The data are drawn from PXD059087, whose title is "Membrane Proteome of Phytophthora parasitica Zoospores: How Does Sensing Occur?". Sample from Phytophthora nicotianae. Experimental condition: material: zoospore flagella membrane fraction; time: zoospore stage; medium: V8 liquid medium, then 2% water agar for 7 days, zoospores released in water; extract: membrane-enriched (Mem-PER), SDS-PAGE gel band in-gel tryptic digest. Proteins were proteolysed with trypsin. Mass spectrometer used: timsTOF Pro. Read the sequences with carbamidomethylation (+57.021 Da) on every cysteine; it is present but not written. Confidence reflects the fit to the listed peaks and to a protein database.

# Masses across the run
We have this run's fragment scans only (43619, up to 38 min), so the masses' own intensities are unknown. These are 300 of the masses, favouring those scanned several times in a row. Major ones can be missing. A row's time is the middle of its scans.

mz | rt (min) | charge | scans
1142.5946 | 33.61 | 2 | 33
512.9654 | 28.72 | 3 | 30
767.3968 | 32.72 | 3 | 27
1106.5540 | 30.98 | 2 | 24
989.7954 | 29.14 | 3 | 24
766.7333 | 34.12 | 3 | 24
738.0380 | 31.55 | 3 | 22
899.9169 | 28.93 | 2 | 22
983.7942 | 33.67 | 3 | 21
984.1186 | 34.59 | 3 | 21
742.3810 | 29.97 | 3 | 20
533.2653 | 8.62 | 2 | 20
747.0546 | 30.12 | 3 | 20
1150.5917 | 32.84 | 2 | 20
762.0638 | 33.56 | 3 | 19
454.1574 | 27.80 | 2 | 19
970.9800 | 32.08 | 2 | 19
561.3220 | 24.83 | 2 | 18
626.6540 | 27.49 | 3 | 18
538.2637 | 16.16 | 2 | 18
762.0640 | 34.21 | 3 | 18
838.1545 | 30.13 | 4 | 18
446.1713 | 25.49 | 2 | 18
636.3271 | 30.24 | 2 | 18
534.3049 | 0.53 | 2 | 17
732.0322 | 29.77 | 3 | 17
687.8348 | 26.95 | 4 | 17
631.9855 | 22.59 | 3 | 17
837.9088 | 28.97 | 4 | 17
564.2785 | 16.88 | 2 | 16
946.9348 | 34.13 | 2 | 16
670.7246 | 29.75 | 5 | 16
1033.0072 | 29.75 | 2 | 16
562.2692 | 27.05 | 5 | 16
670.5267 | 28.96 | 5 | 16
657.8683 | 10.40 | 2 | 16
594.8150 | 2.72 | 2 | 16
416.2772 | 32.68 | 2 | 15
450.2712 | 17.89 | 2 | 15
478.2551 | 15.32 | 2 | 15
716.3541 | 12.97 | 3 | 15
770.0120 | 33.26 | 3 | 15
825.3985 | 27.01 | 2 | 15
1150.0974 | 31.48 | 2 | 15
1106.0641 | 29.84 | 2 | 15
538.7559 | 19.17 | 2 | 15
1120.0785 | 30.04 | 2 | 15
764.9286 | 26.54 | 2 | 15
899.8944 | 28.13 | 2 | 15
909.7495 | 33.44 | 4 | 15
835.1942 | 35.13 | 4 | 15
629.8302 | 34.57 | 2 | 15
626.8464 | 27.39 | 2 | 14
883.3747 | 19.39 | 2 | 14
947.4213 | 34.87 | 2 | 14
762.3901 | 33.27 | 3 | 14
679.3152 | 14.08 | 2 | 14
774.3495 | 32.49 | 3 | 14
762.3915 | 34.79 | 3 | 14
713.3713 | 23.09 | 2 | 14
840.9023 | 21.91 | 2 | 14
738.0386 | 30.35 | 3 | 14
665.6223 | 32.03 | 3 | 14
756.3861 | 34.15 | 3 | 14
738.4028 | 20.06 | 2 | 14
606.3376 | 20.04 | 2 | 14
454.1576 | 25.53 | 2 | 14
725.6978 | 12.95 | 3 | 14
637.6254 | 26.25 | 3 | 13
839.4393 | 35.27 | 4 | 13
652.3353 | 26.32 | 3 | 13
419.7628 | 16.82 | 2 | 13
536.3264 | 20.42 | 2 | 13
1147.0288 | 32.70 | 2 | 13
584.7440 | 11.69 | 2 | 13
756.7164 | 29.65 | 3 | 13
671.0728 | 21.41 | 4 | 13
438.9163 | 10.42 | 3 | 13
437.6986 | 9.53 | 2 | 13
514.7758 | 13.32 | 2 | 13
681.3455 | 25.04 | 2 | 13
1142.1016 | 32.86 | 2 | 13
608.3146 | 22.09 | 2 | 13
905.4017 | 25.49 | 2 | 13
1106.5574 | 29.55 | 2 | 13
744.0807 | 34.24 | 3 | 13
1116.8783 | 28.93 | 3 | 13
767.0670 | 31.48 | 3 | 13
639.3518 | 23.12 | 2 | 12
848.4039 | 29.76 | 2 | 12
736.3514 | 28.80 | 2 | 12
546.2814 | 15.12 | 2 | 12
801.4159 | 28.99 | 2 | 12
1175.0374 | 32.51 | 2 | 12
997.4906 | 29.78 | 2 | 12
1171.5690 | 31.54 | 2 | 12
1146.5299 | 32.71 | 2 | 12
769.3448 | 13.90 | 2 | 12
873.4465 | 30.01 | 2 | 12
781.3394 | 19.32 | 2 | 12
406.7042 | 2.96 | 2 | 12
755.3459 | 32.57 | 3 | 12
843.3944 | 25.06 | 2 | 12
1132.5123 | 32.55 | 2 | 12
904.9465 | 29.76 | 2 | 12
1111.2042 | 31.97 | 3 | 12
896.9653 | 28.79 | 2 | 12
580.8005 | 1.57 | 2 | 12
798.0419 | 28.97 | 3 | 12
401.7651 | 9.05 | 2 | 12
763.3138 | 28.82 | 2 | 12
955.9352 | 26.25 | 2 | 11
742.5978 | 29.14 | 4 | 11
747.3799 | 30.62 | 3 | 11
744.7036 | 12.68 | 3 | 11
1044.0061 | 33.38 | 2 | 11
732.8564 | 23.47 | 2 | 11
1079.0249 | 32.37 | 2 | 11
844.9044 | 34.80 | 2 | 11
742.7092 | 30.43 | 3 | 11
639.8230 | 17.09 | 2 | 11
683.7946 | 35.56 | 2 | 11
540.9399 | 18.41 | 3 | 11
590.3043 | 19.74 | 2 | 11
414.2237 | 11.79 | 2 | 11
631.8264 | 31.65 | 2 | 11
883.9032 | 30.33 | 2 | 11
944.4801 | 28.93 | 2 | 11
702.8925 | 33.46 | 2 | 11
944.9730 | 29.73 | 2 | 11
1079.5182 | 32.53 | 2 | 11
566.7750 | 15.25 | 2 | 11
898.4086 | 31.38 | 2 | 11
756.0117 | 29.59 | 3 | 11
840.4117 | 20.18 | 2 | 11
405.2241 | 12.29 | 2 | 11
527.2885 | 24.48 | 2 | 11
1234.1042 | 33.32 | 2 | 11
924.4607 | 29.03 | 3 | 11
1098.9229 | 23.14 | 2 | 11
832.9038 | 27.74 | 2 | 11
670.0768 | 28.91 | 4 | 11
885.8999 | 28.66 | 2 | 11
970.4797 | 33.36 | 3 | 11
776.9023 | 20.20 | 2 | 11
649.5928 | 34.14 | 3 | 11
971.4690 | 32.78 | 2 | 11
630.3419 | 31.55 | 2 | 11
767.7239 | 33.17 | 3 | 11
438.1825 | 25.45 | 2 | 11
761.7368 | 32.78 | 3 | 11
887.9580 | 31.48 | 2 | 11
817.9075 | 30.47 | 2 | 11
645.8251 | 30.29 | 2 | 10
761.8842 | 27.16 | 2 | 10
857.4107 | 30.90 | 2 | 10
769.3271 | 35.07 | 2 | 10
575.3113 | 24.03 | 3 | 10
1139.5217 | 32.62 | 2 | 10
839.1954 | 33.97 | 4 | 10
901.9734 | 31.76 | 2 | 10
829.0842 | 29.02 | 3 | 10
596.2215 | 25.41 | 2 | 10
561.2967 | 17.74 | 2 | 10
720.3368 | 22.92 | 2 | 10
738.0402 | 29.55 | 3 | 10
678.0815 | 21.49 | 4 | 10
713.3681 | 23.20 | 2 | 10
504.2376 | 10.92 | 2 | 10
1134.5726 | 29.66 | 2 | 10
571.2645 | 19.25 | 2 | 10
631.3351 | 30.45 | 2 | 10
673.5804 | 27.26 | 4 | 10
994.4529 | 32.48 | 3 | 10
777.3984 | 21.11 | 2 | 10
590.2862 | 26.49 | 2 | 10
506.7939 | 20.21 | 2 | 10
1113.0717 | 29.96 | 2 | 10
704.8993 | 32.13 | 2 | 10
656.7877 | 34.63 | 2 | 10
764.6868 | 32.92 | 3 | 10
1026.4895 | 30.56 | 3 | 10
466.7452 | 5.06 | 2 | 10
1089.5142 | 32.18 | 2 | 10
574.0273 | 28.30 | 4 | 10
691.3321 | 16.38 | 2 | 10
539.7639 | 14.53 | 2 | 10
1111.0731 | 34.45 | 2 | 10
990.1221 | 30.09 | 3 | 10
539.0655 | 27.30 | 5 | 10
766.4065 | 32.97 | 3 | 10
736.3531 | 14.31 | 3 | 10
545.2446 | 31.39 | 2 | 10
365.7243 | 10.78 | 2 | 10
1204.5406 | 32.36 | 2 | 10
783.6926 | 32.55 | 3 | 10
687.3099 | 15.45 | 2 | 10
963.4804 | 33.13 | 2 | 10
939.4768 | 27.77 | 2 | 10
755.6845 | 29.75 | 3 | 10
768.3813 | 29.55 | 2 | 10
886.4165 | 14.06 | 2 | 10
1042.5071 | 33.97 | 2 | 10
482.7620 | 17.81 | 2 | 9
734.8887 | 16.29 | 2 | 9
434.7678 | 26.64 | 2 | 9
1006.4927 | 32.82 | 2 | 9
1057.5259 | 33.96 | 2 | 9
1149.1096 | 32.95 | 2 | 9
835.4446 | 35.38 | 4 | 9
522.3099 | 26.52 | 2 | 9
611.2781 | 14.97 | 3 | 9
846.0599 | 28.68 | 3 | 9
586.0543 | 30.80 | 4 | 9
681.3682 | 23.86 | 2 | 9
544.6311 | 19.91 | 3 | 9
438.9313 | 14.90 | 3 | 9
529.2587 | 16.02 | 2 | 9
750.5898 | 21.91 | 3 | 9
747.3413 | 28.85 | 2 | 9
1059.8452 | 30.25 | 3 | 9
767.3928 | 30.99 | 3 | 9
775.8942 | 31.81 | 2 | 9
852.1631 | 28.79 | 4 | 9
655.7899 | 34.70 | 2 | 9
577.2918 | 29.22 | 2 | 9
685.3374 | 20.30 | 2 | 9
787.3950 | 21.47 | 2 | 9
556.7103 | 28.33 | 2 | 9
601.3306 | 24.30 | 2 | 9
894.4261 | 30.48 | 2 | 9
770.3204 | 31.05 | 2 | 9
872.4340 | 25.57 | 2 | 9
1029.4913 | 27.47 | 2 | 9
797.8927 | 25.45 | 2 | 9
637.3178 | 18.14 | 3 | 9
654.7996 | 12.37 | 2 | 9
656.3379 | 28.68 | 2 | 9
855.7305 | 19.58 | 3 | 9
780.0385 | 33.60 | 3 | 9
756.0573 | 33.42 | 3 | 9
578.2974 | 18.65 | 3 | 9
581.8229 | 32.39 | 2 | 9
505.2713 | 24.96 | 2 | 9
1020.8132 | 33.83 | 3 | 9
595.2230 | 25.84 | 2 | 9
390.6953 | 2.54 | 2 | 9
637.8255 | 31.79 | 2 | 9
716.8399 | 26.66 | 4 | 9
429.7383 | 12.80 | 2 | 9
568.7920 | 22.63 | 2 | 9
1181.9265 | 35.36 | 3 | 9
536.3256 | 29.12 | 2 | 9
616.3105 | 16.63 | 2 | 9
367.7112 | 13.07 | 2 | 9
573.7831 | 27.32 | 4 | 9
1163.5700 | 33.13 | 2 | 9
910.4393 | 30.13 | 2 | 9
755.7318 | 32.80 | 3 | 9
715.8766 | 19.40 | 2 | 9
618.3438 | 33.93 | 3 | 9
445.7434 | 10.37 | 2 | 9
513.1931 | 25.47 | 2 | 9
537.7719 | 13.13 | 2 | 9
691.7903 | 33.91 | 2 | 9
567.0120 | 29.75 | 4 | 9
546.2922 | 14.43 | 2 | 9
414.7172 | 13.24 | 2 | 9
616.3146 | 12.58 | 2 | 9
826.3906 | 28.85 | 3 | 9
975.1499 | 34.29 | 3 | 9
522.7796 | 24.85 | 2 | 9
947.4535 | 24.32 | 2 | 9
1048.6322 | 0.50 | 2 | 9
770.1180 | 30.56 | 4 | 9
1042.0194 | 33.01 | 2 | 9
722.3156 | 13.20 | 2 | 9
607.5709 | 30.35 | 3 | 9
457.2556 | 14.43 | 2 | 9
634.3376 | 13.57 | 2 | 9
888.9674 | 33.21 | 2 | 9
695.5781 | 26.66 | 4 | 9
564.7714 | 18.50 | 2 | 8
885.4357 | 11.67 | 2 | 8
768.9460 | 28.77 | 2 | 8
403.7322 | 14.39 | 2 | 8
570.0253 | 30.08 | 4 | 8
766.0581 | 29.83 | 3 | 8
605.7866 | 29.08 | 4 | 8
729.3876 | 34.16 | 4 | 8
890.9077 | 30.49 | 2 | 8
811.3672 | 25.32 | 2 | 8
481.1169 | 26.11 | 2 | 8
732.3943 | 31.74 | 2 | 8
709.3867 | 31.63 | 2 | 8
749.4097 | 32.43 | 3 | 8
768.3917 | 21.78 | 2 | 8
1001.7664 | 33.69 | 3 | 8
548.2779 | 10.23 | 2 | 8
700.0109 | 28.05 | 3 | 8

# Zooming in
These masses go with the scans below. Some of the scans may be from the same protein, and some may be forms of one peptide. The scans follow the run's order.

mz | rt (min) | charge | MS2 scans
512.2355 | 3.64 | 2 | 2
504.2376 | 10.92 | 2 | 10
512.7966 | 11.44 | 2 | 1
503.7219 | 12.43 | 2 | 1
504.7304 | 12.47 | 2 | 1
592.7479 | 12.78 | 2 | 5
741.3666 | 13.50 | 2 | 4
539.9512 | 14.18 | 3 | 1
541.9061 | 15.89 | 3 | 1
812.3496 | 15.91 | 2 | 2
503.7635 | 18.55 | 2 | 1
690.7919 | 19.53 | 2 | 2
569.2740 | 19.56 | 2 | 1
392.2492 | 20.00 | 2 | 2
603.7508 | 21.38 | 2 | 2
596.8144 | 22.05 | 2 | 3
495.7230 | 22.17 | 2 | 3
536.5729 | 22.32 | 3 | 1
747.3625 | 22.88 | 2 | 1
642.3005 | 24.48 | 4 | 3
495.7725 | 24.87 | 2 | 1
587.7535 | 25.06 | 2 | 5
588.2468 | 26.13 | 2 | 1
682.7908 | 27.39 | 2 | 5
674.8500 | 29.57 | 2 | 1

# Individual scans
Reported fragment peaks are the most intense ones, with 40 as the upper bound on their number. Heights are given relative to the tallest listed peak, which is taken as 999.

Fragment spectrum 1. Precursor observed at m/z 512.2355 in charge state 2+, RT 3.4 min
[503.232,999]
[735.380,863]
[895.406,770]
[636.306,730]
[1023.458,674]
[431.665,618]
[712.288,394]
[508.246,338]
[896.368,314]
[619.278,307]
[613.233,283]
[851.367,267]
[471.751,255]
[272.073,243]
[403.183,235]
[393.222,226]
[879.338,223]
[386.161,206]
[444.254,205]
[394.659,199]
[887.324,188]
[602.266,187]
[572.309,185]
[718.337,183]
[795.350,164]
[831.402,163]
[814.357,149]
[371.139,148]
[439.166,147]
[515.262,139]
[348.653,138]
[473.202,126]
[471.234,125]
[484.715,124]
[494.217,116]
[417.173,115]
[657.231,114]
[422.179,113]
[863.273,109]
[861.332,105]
Plausible peptides:
* QCVQDVM(+15.99)K, very high, 99%
Protein: Elicitin protein SOL2C-D-E (AM587_10014424, W2GDH4)
Peak annotations:
b2-NH3: 272.073
b3-NH3: 371.139
y3: 393.222
precursor-H2O^2: 503.232
y4: 508.246
y5-CH4SO: 572.309
y5-NH3: 619.278
y5: 636.306
y6: 735.380
y7: 895.406

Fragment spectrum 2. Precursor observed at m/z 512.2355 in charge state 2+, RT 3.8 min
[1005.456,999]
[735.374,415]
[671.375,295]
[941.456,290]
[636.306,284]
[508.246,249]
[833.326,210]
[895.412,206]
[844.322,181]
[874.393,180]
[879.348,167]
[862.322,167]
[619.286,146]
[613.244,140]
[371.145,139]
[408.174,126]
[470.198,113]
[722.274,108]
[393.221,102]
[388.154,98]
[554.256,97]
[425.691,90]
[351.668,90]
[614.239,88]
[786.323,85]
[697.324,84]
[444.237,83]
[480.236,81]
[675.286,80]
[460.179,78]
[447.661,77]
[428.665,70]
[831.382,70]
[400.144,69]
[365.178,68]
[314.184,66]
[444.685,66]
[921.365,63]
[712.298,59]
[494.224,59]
Same precursor as scan 1 and at about the same time. Shared peaks include scan 1's y3, y4, y5, y6 and y7.
Plausible peptides:
* QCVQDVM(+15.99)K, very high, 99%
Protein: Elicitin protein SOL2C-D-E (AM587_10014424, W2GDH4)
Peak annotations:
b3-NH3: 371.145
y3: 393.221
precursor-CH4SO^2: 480.236
y4: 508.246
b5-H2O: 613.244
y5-NH3: 619.286
y5: 636.306
y6-CH4SO: 671.375
y6: 735.374
y7: 895.412

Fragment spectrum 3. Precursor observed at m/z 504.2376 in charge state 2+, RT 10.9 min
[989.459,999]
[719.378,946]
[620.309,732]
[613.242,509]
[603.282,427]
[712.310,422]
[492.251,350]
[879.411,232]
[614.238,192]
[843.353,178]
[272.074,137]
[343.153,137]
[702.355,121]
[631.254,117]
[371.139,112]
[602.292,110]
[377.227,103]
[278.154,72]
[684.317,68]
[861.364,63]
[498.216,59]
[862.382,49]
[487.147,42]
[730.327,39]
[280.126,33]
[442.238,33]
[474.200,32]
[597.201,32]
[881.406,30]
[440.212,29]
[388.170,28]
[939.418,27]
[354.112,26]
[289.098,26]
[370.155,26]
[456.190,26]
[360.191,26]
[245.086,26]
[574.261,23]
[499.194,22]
Against scan 1, the neutral mass is about 16.00 Da lighter. Shifted by that mass: that scan's y3 to 377.227, y4 to 492.251, y5 to 620.309, y6 to 719.378, y7 to 879.411.
Plausible peptides:
* QCVQDVMK, very high, 99%
Protein: Elicitin protein SOL2C-D-E (AM587_10014424, W2GDH4)
Peak annotations:
b2-NH3: 272.074
y2: 278.154
b2: 289.098
y6^2: 360.191
b3-H2O: 370.155
b3-NH3: 371.139
y3: 377.227
b3: 388.170
y7^2: 440.212
y4: 492.251
b4-H2O: 498.216
b4-NH3: 499.194
y5-H2O: 602.292
y5-NH3: 603.282
b5-H2O: 613.242
y5: 620.309
b5: 631.254
y6-NH3: 702.355
b6-H2O: 712.310
y6: 719.378
b6: 730.327
b7-H2O: 843.353
b7: 861.364
y7-NH3: 862.382
y7: 879.411

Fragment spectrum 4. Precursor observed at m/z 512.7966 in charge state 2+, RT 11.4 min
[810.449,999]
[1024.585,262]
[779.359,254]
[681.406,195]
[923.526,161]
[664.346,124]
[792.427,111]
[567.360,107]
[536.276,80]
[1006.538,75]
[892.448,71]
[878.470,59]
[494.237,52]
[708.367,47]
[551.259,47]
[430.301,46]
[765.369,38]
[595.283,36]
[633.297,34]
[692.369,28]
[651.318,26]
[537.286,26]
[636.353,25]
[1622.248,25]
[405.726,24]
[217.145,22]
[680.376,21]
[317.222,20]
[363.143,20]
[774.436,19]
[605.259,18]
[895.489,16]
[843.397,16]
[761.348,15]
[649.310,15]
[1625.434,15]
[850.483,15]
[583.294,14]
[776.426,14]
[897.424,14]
Plausible peptides:
* TIENHLGIK, very high, 99%
Protein: NADH dehydrogenase [ubiquinone] flavoprotein 2, mitochondrial (L914_10642, W2N6B8)
Peak annotations:
y3: 317.222
y7^2: 405.726
y4: 430.301
int(IENH): 494.237
y5: 567.360
b5: 595.283
a6: 680.376
y6: 681.406
b6: 708.367
y7-H2O: 792.427
y7: 810.449
b8: 878.470
y8: 923.526

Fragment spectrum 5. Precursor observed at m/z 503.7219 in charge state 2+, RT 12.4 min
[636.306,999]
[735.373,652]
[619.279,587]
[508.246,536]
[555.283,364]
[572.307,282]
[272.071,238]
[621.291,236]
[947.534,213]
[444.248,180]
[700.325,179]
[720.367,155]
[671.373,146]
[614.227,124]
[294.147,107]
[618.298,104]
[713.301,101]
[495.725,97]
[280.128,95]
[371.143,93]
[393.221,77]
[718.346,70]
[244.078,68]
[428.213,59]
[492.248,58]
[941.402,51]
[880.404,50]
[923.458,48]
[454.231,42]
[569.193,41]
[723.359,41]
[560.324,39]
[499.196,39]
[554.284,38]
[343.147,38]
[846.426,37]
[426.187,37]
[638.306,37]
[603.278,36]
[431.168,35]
Relative to scan 1, this peptide measures about 17.03 Da lighter. Shared peaks include scan 1's y3, y4, y5 and y6.
Plausible peptides:
* (-17.03)-QCVQDVM(+15.99)K, very high, 99%
Protein: Elicitin protein SOL2C-D-E (AM587_10014424, W2GDH4)
Peak annotations:
a2: 244.078
b2: 272.071
y2: 294.147
a3: 343.147
b3: 371.143
y3: 393.221
y4-CH4SO: 444.248
b4: 499.196
y4: 508.246
y5-CH4SO: 572.307
b5: 614.227
y5-H2O: 618.298
y5-NH3: 619.279
y5: 636.306
y6-CH4SO: 671.373
b6: 713.301
y6-NH3: 718.346
y6: 735.373

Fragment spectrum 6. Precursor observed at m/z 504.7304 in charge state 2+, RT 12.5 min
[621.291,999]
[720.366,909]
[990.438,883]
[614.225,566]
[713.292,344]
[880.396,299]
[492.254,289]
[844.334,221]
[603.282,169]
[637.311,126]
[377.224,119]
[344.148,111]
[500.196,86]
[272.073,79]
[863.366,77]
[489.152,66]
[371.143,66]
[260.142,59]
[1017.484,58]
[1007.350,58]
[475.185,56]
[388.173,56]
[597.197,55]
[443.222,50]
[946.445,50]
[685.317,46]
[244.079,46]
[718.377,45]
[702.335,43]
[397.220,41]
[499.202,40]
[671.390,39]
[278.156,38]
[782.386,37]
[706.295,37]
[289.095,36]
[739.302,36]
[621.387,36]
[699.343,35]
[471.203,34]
Against scan 3, this peptide measures about 0.99 Da heavier. Shared peaks include scan 3's b2, b3, y2, y3 and y4. Shifted by that mass: that scan's y5 to 621.291, y6 to 720.366, y7 to 880.396.
Plausible peptides:
* QCVQ(+0.98)DVMK, very high, 99%
Protein: Elicitin protein SOL2C-D-E (AM587_10014424, W2GDH4)
Peak annotations:
y2-H2O: 260.142
b2-NH3: 272.073
y2: 278.156
b2: 289.095
int(VQ(+0.98)D): 344.148
b3-NH3: 371.143
y3: 377.224
b3: 388.173
int(Q(+0.98)DVM): 475.185
y4: 492.254
b4-H2O: 499.202
y5-H2O: 603.282
b5-H2O: 614.225
y5: 621.291
b6-H2O: 713.292
y6: 720.366
b7-H2O: 844.334
y7-NH3: 863.366
y7: 880.396

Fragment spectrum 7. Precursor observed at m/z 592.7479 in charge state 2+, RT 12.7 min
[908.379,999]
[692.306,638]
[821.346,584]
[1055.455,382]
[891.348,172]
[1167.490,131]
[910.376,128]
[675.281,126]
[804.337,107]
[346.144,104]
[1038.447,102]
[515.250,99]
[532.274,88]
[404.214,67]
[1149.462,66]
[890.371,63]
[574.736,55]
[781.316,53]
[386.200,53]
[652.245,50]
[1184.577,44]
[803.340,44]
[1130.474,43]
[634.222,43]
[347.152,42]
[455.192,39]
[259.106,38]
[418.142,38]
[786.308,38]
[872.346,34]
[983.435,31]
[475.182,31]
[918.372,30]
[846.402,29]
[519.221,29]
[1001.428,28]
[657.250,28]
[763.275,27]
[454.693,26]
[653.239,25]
Plausible peptides:
* (+42.01)-SFSECQEQK, very high, 99%
Protein: Elicitin protein SOL2C-D-E (AM587_10014424, W2GDH4)
Peak annotations:
b2-H2O: 259.106
b3-H2O: 346.144
y3-H2O: 386.200
y3: 404.214
int(ECQ): 418.142
y7^2: 454.693
b4-H2O: 475.182
y4-NH3: 515.250
y8-H2O^2: 519.221
y4: 532.274
y5-NH3: 675.281
y5: 692.306
b6-H2O: 763.275
y6-H2O: 803.340
y6: 821.346
y7-H2O: 890.371
y7-NH3: 891.348
y7: 908.379
y8: 1055.455

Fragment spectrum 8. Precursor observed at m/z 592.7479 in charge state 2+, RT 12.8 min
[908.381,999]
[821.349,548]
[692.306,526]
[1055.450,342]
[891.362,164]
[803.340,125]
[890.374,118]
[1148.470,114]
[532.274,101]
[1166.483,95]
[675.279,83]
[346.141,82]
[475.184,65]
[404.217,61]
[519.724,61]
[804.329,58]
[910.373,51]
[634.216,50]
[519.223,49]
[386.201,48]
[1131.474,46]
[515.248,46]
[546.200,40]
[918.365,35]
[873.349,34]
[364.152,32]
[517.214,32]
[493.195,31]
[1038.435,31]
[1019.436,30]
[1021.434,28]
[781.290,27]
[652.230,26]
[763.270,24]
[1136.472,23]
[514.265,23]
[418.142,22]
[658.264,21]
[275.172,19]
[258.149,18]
The same precursor as scan 7 and at about the same time. Shared peaks include scan 7's y3, y4, y5, y6, y7 and y8.
Plausible peptides:
* (+42.01)-SFSECQEQK, very high, 99%
Protein: Elicitin protein SOL2C-D-E (AM587_10014424, W2GDH4)
Peak annotations:
y2-NH3: 258.149
y2: 275.172
b3-H2O: 346.141
b3: 364.152
y3-H2O: 386.201
y3: 404.217
int(ECQ): 418.142
b4-H2O: 475.184
b4: 493.195
y4-H2O: 514.265
y4-NH3: 515.248
y8-H2O^2: 519.223
y8-H2O^2 M+1: 519.724
y4: 532.274
int(CQEQ): 546.200
y5-NH3: 675.279
y5: 692.306
b6-H2O: 763.270
b6: 781.290
y6-H2O: 803.340
y6-NH3: 804.329
y6: 821.349
y7-H2O: 890.374
y7-NH3: 891.362
y7: 908.381
y8: 1055.450

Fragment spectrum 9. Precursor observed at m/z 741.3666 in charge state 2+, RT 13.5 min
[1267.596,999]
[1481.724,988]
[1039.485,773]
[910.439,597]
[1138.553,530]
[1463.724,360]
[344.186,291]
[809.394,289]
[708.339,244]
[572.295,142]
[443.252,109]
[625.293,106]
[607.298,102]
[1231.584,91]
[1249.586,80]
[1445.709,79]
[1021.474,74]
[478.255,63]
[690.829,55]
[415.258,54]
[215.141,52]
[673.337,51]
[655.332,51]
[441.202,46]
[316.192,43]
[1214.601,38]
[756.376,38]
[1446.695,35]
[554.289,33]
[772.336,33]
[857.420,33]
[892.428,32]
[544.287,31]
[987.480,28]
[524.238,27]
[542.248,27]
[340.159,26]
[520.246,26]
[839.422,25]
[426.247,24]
Plausible peptides:
* TIEVETTTETETK, very high, 99%
Protein: Uncharacterized protein (L916_20610, W2HU90)
Peak annotations:
b2: 215.141
a3: 316.192
b3: 344.186
a4: 415.258
b4: 443.252
y4: 478.255
y9^2: 520.246
b5-H2O: 554.289
b5: 572.295
y5: 607.298
y11-H2O^2: 625.293
b6-H2O: 655.332
b6: 673.337
y6: 708.339
b7-H2O: 756.376
y7: 809.394
b8-H2O: 857.420
y8-H2O: 892.428
y8: 910.439
y9-H2O: 1021.474
y9: 1039.485
y10: 1138.553
y11-H2O: 1249.586
y11: 1267.596
precursor: 1481.724

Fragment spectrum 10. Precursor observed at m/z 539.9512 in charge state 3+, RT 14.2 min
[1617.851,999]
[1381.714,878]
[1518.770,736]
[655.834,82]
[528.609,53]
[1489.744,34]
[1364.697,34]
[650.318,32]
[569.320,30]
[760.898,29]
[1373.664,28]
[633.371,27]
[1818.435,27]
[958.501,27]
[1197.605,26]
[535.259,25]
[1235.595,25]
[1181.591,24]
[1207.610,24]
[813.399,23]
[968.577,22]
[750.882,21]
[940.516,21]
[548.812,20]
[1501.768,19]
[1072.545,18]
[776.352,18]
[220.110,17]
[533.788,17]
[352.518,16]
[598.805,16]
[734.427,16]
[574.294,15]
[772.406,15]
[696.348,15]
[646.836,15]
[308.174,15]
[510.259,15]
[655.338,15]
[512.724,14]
Plausible peptides:
* VHAILDRYPENYK, high, 90%
Protein: NADH dehydrogenase [ubiquinone] flavoprotein 2, mitochondrial (L914_10642, W2N6B8)
Peak annotations:
b3: 308.174
y4-H2O: 535.259
y10-H2O^2: 646.836
y5: 650.318
y10^2: 655.834
y12-H2O^2: 750.882
y9: 1197.605
y11-NH3: 1364.697
y11: 1381.714
y12-NH3: 1501.768
y12: 1518.770
precursor: 1617.851

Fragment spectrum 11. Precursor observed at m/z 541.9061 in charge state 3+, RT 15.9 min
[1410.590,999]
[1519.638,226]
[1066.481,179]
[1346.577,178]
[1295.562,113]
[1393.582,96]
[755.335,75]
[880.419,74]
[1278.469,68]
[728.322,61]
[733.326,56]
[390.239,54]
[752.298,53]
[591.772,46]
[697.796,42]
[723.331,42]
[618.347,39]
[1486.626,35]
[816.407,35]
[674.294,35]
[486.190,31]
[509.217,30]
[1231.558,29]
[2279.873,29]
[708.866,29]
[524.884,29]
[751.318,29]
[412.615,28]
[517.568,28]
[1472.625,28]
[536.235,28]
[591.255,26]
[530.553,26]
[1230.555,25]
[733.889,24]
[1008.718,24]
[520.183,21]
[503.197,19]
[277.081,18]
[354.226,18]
Plausible peptides:
* NVDNDWM(+15.99)DEVKDK, very high, 99%
Protein: Elicitin protein SOL2C-D-E (AM587_10014424, W2GDH4)
Peak annotations:
y3: 390.239
precursor-NH3^3: 536.235
y9^2: 591.255
y5: 618.347
y12-CH4SO^2: 723.331
y12^2: 755.335
y7: 880.419
y8: 1066.481
y10-CH4SO: 1231.558
y10: 1295.562
y11-NH3: 1393.582
y11: 1410.590

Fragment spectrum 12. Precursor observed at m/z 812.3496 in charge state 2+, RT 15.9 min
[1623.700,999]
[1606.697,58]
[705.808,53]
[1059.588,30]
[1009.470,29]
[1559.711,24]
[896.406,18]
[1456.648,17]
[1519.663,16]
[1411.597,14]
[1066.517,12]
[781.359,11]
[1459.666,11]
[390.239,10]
Plausible peptides:
* NVDNDWM(+15.99)DEVKDK, low, 60%
Protein: Elicitin protein SOL2C-D-E (AM587_10014424, W2GDH4), if the peptide is right
Peak annotations:
y3: 390.239
y11^2: 705.808
precursor: 1623.700

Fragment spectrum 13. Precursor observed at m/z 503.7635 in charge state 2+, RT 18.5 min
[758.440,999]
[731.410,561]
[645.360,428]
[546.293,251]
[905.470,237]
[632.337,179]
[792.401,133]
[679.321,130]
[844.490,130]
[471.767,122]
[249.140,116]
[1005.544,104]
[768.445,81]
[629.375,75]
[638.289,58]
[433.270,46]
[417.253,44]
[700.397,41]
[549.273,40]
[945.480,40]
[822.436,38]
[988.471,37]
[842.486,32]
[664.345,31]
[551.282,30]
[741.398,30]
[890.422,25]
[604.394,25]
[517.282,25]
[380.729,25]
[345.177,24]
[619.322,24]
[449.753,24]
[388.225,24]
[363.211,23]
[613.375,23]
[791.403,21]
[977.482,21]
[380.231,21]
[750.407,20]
Plausible peptides:
* TM(+15.99)LVELER, high, 95%
Protein: Roadblock/LAMTOR2 domain-containing protein (L914_19620, W2K617)
Peak annotations:
y3: 417.253
precursor-CH4SO^2: 471.767
y4: 546.293
y5: 645.360
y6: 758.440
y7: 905.470

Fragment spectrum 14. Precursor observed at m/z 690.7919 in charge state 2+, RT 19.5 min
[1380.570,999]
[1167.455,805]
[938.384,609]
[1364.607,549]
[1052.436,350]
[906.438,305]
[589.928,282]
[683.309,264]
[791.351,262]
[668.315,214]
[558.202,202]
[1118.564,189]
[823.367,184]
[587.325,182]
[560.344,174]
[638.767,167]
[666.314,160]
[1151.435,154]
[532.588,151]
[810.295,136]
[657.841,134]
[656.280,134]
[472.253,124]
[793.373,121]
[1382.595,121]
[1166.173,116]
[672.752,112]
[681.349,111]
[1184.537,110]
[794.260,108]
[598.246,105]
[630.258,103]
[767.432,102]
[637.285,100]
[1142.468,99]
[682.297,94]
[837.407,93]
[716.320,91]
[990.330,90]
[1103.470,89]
Compared with scan 11, the neutral mass is about 243.13 Da lighter. Moved by the same mass: that scan's y7 to 637.285 (y5 here), y8 to 823.367 (y6 here), y10 to 1052.436 (y8 here), y11 to 1167.455 (y9 here).
Plausible peptides:
* NVDNDWM(+15.99)DEVK, very high, 99%
Protein: Elicitin protein SOL2C-D-E (AM587_10014424, W2GDH4)
Peak annotations:
y5: 637.285
y6: 823.367
y7: 938.384
y8: 1052.436
y9: 1167.455
precursor: 1380.570

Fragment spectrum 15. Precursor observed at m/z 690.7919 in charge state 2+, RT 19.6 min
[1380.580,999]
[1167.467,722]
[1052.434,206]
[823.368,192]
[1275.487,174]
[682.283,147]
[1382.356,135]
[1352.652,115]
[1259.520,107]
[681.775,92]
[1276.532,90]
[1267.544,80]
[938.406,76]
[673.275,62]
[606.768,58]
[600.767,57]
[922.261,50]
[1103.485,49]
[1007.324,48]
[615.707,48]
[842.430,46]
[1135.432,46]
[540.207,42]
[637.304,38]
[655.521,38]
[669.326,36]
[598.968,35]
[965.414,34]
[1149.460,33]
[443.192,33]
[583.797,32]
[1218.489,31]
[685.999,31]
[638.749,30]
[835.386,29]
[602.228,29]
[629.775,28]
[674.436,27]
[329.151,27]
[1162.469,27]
The same precursor as scan 14 and at about the same time. The peaks in common include scan 14's y6, y8 and y9.
Plausible peptides:
* NVDNDWM(+15.99)DEVK, high, 90%
Protein: Elicitin protein SOL2C-D-E (AM587_10014424, W2GDH4)
Peak annotations:
b3: 329.151
b4: 443.192
b5-H2O: 540.207
precursor-H2O^2: 681.775
precursor-NH3^2: 682.283
y6: 823.368
y7: 938.406
y8: 1052.434
y9-H2O: 1149.460
y9: 1167.467
precursor: 1380.580

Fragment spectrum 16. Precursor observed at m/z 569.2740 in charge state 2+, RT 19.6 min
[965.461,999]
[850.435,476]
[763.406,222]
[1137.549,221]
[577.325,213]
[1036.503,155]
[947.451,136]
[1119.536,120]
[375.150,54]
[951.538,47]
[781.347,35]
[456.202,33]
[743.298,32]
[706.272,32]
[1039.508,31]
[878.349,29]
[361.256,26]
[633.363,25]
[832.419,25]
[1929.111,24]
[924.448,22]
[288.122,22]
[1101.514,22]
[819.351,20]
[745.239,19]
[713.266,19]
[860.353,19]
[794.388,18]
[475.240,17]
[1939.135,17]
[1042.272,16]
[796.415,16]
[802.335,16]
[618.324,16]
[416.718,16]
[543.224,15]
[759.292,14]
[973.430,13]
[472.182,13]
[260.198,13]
Plausible peptides:
* TADSWTDTIK, very high, 99%
Protein: Elicitin protein SOL2C-D-E (AM587_10014424, W2GDH4)
Peak annotations:
y2: 260.198
b3: 288.122
b4: 375.150
y7-H2O^2: 416.718
b5-H2O: 543.224
y5: 577.325
b7-H2O: 759.292
y6: 763.406
y7-H2O: 832.419
y7: 850.435
b8-H2O: 860.353
b8: 878.349
y8-H2O: 947.451
y8: 965.461
b9-H2O: 973.430
y9: 1036.503
precursor: 1137.549

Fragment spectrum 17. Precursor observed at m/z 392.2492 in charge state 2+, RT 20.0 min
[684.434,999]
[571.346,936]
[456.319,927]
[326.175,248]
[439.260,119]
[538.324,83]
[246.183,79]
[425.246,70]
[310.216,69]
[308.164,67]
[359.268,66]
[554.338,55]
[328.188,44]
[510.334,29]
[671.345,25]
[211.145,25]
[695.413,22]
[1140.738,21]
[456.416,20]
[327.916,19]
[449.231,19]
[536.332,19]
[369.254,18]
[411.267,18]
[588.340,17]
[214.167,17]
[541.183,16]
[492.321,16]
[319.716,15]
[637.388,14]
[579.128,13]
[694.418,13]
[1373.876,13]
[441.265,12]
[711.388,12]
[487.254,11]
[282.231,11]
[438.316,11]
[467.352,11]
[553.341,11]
Plausible peptides:
* VIDPLVK, high, 90%
Protein: Thioredoxin-like fold domain-containing protein (L917_20331, W2K192)
Peak annotations:
int(PL): 211.145
y2: 246.183
int(PLV): 310.216
int(IDP): 326.175
b3: 328.188
y3: 359.268
b4: 425.246
int(IDPL): 439.260
y4: 456.319
a5: 510.334
b5: 538.324
y5-H2O: 553.341
y5: 571.346
b6: 637.388
y6: 684.434

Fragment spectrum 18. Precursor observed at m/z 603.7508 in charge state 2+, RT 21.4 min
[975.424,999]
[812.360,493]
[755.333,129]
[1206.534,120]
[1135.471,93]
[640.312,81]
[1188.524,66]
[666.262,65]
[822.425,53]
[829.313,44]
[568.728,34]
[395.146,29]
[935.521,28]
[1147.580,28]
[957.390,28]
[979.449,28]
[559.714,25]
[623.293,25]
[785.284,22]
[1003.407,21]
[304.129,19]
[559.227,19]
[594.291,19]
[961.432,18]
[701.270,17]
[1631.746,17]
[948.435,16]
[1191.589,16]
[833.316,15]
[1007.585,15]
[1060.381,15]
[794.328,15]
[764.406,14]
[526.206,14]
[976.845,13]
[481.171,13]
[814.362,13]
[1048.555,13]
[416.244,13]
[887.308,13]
Plausible peptides:
* ACYGDW(+31.99)FQK, high, 85%
Protein: Elicitin protein SOL2C-D-E (AM587_10014424, W2GDH4)
Peak annotations:
b3: 395.146
int(DW(+31.99)F): 481.171
y8-H2O^2: 559.227
y8-NH3^2: 559.714
y4-NH3: 623.293
y4: 640.312
y5: 755.333
y6: 812.360
y7: 975.424
b8: 1060.381
y8: 1135.471

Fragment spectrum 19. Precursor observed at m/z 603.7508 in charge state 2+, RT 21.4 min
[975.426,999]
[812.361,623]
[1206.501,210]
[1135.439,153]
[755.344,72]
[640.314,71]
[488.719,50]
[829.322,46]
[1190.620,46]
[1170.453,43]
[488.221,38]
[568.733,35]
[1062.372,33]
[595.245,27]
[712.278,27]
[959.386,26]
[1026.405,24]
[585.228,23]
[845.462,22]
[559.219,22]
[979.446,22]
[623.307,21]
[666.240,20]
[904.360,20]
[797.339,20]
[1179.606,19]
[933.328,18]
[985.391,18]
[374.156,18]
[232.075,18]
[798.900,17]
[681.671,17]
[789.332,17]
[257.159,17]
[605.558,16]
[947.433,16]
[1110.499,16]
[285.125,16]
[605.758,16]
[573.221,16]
The same precursor as scan 18 and at about the same time. The peaks in common include scan 18's y4, y5, y6 and y7.
Plausible peptides:
* ACYGDW(+31.99)FQK, high, 85%
Protein: Elicitin protein SOL2C-D-E (AM587_10014424, W2GDH4)
Peak annotations:
b2: 232.075
y7^2: 488.221
y8-H2O^2: 559.219
precursor-NH3^2: 595.245
y4: 640.314
y5: 755.344
y6: 812.361
y7: 975.426
y8: 1135.439
precursor: 1206.501

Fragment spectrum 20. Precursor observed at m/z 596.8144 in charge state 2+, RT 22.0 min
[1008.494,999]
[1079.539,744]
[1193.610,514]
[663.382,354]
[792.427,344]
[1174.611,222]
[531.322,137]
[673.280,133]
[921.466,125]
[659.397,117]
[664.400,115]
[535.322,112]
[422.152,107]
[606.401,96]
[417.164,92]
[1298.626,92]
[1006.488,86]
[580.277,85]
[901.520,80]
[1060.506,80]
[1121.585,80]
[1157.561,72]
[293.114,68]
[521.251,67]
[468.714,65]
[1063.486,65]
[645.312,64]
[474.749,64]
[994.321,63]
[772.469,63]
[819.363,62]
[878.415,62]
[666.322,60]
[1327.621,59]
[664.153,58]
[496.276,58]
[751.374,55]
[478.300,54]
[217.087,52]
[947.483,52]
Plausible peptides: unassigned

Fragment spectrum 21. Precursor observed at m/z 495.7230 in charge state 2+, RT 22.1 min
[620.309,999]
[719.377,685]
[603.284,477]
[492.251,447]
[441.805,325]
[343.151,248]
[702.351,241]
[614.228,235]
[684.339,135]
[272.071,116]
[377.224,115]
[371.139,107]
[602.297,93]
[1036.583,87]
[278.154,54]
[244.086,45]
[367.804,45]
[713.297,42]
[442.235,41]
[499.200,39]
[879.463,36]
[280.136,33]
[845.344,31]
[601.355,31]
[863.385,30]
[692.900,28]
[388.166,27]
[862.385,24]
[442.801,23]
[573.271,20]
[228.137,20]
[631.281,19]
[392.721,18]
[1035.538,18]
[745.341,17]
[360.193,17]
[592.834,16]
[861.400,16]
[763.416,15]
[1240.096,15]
Compared with scan 5, the neutral mass is about 16.00 Da lighter. The peaks in common include that scan's b2, b3, b4, b5 and b6. Shifted by that mass: that scan's y2 to 278.154, y3 to 377.224, y4 to 492.251, y5 to 620.309, y6 to 719.377.
Plausible peptides:
* (-17.03)-QCVQDVMK, very high, 99%
Protein: Elicitin protein SOL2C-D-E (AM587_10014424, W2GDH4)
Peak annotations:
int(VQ): 228.137
b2: 272.071
y2: 278.154
y6^2: 360.193
b3: 371.139
y3: 377.224
int(CVQ): 388.166
int(VQDV): 442.235
y4: 492.251
b4: 499.200
y5-H2O: 602.297
y5-NH3: 603.284
b5: 614.228
y5: 620.309
y6-NH3: 702.351
b6: 713.297
y6: 719.377
y7-H2O: 861.400
y7-NH3: 862.385

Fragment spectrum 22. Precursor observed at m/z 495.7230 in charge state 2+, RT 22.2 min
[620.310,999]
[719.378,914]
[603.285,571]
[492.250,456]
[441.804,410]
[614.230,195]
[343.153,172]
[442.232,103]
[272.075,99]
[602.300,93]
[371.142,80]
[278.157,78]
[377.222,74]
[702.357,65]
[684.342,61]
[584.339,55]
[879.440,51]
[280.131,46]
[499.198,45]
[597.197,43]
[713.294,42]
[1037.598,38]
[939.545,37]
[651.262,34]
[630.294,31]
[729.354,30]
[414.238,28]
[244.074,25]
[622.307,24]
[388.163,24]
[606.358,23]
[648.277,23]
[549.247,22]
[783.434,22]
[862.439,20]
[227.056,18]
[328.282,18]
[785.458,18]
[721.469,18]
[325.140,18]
The same precursor as scan 21 and at about the same time. Recurring here: scan 21's b4, b5, b6, y2, y3, y4, y5 and y6.
Plausible peptides:
* (-17.03)-QCVQDVMK, very high, 99%
Protein: Elicitin protein SOL2C-D-E (AM587_10014424, W2GDH4)
Peak annotations:
a2: 244.074
b2: 272.075
y2: 278.157
b3: 371.142
y3: 377.222
int(VQDV): 442.232
y4: 492.250
b4: 499.198
b5-NH3: 597.197
y5-H2O: 602.300
y5-NH3: 603.285
b5: 614.230
y5: 620.310
y6-NH3: 702.357
b6: 713.294
y6: 719.378

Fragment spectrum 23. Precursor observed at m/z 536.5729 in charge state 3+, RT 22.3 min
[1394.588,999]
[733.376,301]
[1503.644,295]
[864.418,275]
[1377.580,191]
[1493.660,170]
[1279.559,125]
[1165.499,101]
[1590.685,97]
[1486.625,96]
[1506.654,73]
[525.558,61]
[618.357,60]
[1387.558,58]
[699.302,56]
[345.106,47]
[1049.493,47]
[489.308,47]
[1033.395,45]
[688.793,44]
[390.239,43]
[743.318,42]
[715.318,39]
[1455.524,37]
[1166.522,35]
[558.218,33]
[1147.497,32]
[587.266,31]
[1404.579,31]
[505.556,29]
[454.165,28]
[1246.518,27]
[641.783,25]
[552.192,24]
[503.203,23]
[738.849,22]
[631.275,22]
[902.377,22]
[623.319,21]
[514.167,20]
Relative to scan 11, the neutral mass is about 16.00 Da lighter. Shared peaks include scan 11's y3 and y5. Moved by the same mass: scan 11's y7 to 864.418, y10 to 1279.559, y11 to 1394.588.
Plausible peptides:
* NVDNDWMDEVKDK, very high, 99%
Protein: Elicitin protein SOL2C-D-E (AM587_10014424, W2GDH4)
Peak annotations:
int(DND): 345.106
y3: 390.239
y4: 489.308
b5: 558.218
y5: 618.357
y10-H2O^2: 631.275
y11-H2O^2: 688.793
y6: 733.376
y7: 864.418
y9-H2O: 1147.497
y9: 1165.499
y10: 1279.559
y11-NH3: 1377.580
y11: 1394.588
y12: 1493.660

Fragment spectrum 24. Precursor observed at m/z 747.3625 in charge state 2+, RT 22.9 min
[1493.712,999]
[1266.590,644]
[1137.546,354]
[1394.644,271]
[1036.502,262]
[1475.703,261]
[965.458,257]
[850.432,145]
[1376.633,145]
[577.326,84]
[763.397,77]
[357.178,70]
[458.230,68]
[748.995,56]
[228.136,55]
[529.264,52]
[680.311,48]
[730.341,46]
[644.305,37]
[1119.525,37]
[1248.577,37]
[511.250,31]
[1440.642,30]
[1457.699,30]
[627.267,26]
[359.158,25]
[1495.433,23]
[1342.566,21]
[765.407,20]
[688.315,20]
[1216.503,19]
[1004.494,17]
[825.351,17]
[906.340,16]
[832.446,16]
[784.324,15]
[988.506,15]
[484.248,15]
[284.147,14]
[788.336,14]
Compared with scan 16, the neutral mass is about 356.18 Da heavier. Shared peaks include scan 16's y5, y6, y7, y8 and y9.
Plausible peptides:
* VQETADSWTDTIK, very high, 99%
Protein: Elicitin protein SOL2C-D-E (AM587_10014424, W2GDH4)
Peak annotations:
b2: 228.136
b3: 357.178
int(QET): 359.158
b4: 458.230
b5-H2O: 511.250
b5: 529.264
y5: 577.326
b6-NH3: 627.267
y6: 763.397
y7: 850.432
y8: 965.458
y9: 1036.502
y10-H2O: 1119.525
y10: 1137.546
b11-H2O: 1216.503
y11-H2O: 1248.577
y11: 1266.590
y12-H2O: 1376.633
y12: 1394.644
precursor: 1493.712

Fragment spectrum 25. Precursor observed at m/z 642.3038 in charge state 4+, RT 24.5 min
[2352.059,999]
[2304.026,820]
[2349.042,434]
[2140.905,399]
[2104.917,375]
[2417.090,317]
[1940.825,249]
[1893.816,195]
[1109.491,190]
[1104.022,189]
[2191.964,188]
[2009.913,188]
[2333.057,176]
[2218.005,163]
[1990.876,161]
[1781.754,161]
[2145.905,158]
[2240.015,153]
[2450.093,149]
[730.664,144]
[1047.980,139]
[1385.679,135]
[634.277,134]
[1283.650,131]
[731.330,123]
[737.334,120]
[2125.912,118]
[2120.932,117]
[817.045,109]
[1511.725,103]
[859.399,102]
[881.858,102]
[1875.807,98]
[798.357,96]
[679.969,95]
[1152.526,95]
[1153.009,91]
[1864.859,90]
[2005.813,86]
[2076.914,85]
Plausible peptides: unassigned

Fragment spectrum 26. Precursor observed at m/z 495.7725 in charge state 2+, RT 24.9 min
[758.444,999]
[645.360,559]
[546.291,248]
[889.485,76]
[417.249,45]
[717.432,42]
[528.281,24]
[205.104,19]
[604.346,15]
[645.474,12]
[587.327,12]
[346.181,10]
Compared with scan 13, this peptide measures about 15.98 Da lighter. Recurring here: that scan's y3, y4, y5 and y6. Moved by the same mass: that scan's y7 to 889.485.
Plausible peptides:
* TMLVELER, very high, 99%
Protein: Roadblock/LAMTOR2 domain-containing protein (L914_19620, W2K617)
Peak annotations:
a2: 205.104
b3: 346.181
y3: 417.249
y4-H2O: 528.281
y4: 546.291
y5: 645.360
y6: 758.444
y7: 889.485

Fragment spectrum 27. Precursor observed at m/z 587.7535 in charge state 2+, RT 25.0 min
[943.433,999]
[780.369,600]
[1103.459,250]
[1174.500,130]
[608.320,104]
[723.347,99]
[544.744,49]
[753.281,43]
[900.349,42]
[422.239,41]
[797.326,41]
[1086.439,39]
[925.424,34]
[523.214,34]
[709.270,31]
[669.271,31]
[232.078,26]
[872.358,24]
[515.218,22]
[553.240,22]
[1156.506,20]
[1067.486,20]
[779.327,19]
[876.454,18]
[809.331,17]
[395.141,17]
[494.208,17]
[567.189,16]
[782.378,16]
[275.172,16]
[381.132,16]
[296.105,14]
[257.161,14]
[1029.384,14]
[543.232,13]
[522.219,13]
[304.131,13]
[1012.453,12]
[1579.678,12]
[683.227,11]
Compared with scan 18, the neutral mass is about 31.99 Da lighter. Shared peaks include that scan's b3. Shifted by that mass: scan 18's y4 to 608.320, y5 to 723.347, y6 to 780.369, y7 to 943.433, y8 to 1103.459.
Plausible peptides:
* ACYGDWFQK, very high, 99%
Protein: Elicitin protein SOL2C-D-E (AM587_10014424, W2GDH4)
Peak annotations:
b2: 232.078
y2-H2O: 257.161
y2: 275.172
b3: 395.141
y3: 422.239
y8-H2O^2: 543.232
b5: 567.189
y4: 608.320
y5: 723.347
b6: 753.281
y6: 780.369
b7: 900.349
y7-H2O: 925.424
y7: 943.433
y8-NH3: 1086.439
y8: 1103.459
precursor: 1174.500

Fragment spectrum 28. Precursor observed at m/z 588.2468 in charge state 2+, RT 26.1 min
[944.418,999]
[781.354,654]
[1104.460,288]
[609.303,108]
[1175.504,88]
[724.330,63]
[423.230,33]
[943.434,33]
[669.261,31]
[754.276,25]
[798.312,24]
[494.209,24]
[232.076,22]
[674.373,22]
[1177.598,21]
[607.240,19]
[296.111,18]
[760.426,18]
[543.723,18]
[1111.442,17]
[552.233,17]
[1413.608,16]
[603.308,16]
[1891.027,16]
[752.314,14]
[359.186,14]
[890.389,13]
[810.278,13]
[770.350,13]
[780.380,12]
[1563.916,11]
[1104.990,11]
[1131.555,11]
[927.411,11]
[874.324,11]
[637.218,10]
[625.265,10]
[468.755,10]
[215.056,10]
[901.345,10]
Compared with scan 27, this peptide measures about 0.99 Da heavier. Shared peaks include that scan's b2. Shifted by that mass: scan 27's y3 to 423.230, y4 to 609.303, y5 to 724.330, y6 to 781.354, y7 to 944.418.
Plausible peptides:
* ACYGDWFQ(+0.98)K, very high, 98%
Protein: Elicitin protein SOL2C-D-E (AM587_10014424, W2GDH4)
Peak annotations:
b2: 232.076
y3: 423.230
y8-H2O^2: 543.723
y4: 609.303
y5: 724.330
y6: 781.354
y7: 944.418
y8: 1104.460

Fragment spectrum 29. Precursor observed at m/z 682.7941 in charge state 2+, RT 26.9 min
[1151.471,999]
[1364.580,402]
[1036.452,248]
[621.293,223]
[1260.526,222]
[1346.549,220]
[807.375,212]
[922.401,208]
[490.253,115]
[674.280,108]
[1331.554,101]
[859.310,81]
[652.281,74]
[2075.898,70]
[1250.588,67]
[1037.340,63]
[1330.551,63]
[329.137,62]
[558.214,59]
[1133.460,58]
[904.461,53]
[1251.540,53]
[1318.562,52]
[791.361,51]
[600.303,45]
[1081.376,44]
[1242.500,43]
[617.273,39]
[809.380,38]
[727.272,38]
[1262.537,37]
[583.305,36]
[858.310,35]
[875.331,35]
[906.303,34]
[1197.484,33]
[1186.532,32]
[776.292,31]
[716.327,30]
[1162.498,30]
Compared with scan 14, the neutral mass is about 16.00 Da lighter. Moved by the same mass: scan 14's y5 to 621.293, y6 to 807.375, y7 to 922.401, y8 to 1036.452, y9 to 1151.471.
Plausible peptides:
* NVDNDWMDEVK, very high, 99%
Protein: Elicitin protein SOL2C-D-E (AM587_10014424, W2GDH4)
Peak annotations:
y4: 490.253
b5: 558.214
y5: 621.293
precursor-NH3^2: 674.280
b6-NH3: 727.272
y6: 807.375
b7-NH3: 858.310
b7: 875.331
y7: 922.401
y8: 1036.452
y9-H2O: 1133.460
y9: 1151.471
precursor: 1364.580

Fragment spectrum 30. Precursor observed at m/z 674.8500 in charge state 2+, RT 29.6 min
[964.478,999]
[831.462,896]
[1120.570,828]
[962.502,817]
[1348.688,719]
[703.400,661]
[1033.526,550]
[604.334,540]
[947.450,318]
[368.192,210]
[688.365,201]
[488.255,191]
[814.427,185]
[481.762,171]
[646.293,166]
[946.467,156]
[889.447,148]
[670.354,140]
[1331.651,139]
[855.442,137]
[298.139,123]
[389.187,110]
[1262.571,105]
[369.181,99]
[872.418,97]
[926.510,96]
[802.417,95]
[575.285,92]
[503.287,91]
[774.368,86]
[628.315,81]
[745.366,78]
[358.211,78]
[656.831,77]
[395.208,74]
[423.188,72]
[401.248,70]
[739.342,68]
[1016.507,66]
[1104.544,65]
Plausible peptides:
* DLSAMQVTNELK, very high, 99%
Protein: Thioredoxin-like fold domain-containing protein (L917_20331, W2K192)
Peak annotations:
b3-H2O: 298.139
b4-H2O: 369.181
y8^2: 481.762
y4: 503.287
y5: 604.334
b6: 646.293
y6: 703.400
b7: 745.366
y7-NH3: 814.427
y7: 831.462
y8: 962.502
y9-NH3: 1016.507
y9: 1033.526
y10: 1120.570
precursor: 1348.688

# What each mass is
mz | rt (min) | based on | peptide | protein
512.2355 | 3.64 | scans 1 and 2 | QCVQDVM(+15.99)K | Elicitin protein SOL2C-D-E (W2GDH4)
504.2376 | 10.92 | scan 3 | QCVQDVMK | Elicitin protein SOL2C-D-E (W2GDH4)
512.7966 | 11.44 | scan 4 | TIENHLGIK | NADH dehydrogenase [ubiquinone] flavoprotein 2, mitochondrial (W2N6B8)
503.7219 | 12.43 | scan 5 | (-17.03)-QCVQDVM(+15.99)K | Elicitin protein SOL2C-D-E (W2GDH4)
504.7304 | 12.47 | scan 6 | QCVQ(+0.98)DVMK | Elicitin protein SOL2C-D-E (W2GDH4)
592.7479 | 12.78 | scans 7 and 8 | (+42.01)-SFSECQEQK | Elicitin protein SOL2C-D-E (W2GDH4)
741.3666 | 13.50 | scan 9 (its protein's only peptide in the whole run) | TIEVETTTETETK | Uncharacterized protein (W2HU90) (rests on one peptide)
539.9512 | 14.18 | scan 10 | VHAILDRYPENYK | NADH dehydrogenase [ubiquinone] flavoprotein 2, mitochondrial (W2N6B8)
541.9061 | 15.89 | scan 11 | NVDNDWM(+15.99)DEVKDK | Elicitin protein SOL2C-D-E (W2GDH4)
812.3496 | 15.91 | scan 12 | NVDNDWM(+15.99)DEVKDK (uncertain) | Elicitin protein SOL2C-D-E (W2GDH4), if the peptide is right
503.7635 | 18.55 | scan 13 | TM(+15.99)LVELER | Roadblock/LAMTOR2 domain-containing protein (W2K617)
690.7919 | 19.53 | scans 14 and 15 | NVDNDWM(+15.99)DEVK | Elicitin protein SOL2C-D-E (W2GDH4)
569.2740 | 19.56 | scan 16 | TADSWTDTIK | Elicitin protein SOL2C-D-E (W2GDH4)
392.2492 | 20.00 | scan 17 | VIDPLVK | Thioredoxin-like fold domain-containing protein (W2K192)
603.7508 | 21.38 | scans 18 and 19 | ACYGDW(+31.99)FQK | Elicitin protein SOL2C-D-E (W2GDH4)
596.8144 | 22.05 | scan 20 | no label | -
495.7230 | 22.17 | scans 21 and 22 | (-17.03)-QCVQDVMK | Elicitin protein SOL2C-D-E (W2GDH4)
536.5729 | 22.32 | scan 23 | NVDNDWMDEVKDK | Elicitin protein SOL2C-D-E (W2GDH4)
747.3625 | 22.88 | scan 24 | VQETADSWTDTIK | Elicitin protein SOL2C-D-E (W2GDH4)
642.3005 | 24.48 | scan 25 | no label | -
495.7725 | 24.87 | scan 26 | TMLVELER | Roadblock/LAMTOR2 domain-containing protein (W2K617)
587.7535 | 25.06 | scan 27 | ACYGDWFQK | Elicitin protein SOL2C-D-E (W2GDH4)
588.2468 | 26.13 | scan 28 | ACYGDWFQ(+0.98)K | Elicitin protein SOL2C-D-E (W2GDH4)
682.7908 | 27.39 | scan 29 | NVDNDWMDEVK | Elicitin protein SOL2C-D-E (W2GDH4)
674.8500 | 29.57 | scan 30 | DLSAMQVTNELK | Thioredoxin-like fold domain-containing protein (W2K192)

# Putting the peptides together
- Scans 1, 2, 3, 5, 6, 7, 8, 11, 14, 15, 16, 18, 19, 21, 22, 23, 24, 27, 28 and 29: 7 peptides of Elicitin protein SOL2C-D-E (AM587_10014424, W2GDH4). These scans cover residues 2-10, 15-23, 43-50, 63-75 and 116-128 of its 145 residues. Scan 12 may belong here too.
- Scans 4 and 10: 2 peptides of NADH dehydrogenase [ubiquinone] flavoprotein 2, mitochondrial (L914_10642, W2N6B8). These scans cover residues 61-73 and 150-158 of its 271 residues.
- Scans 17 and 30: 2 peptides of Thioredoxin-like fold domain-containing protein (L917_20331, W2K192). These scans cover residues 127-138 and 209-215 of its 223 residues.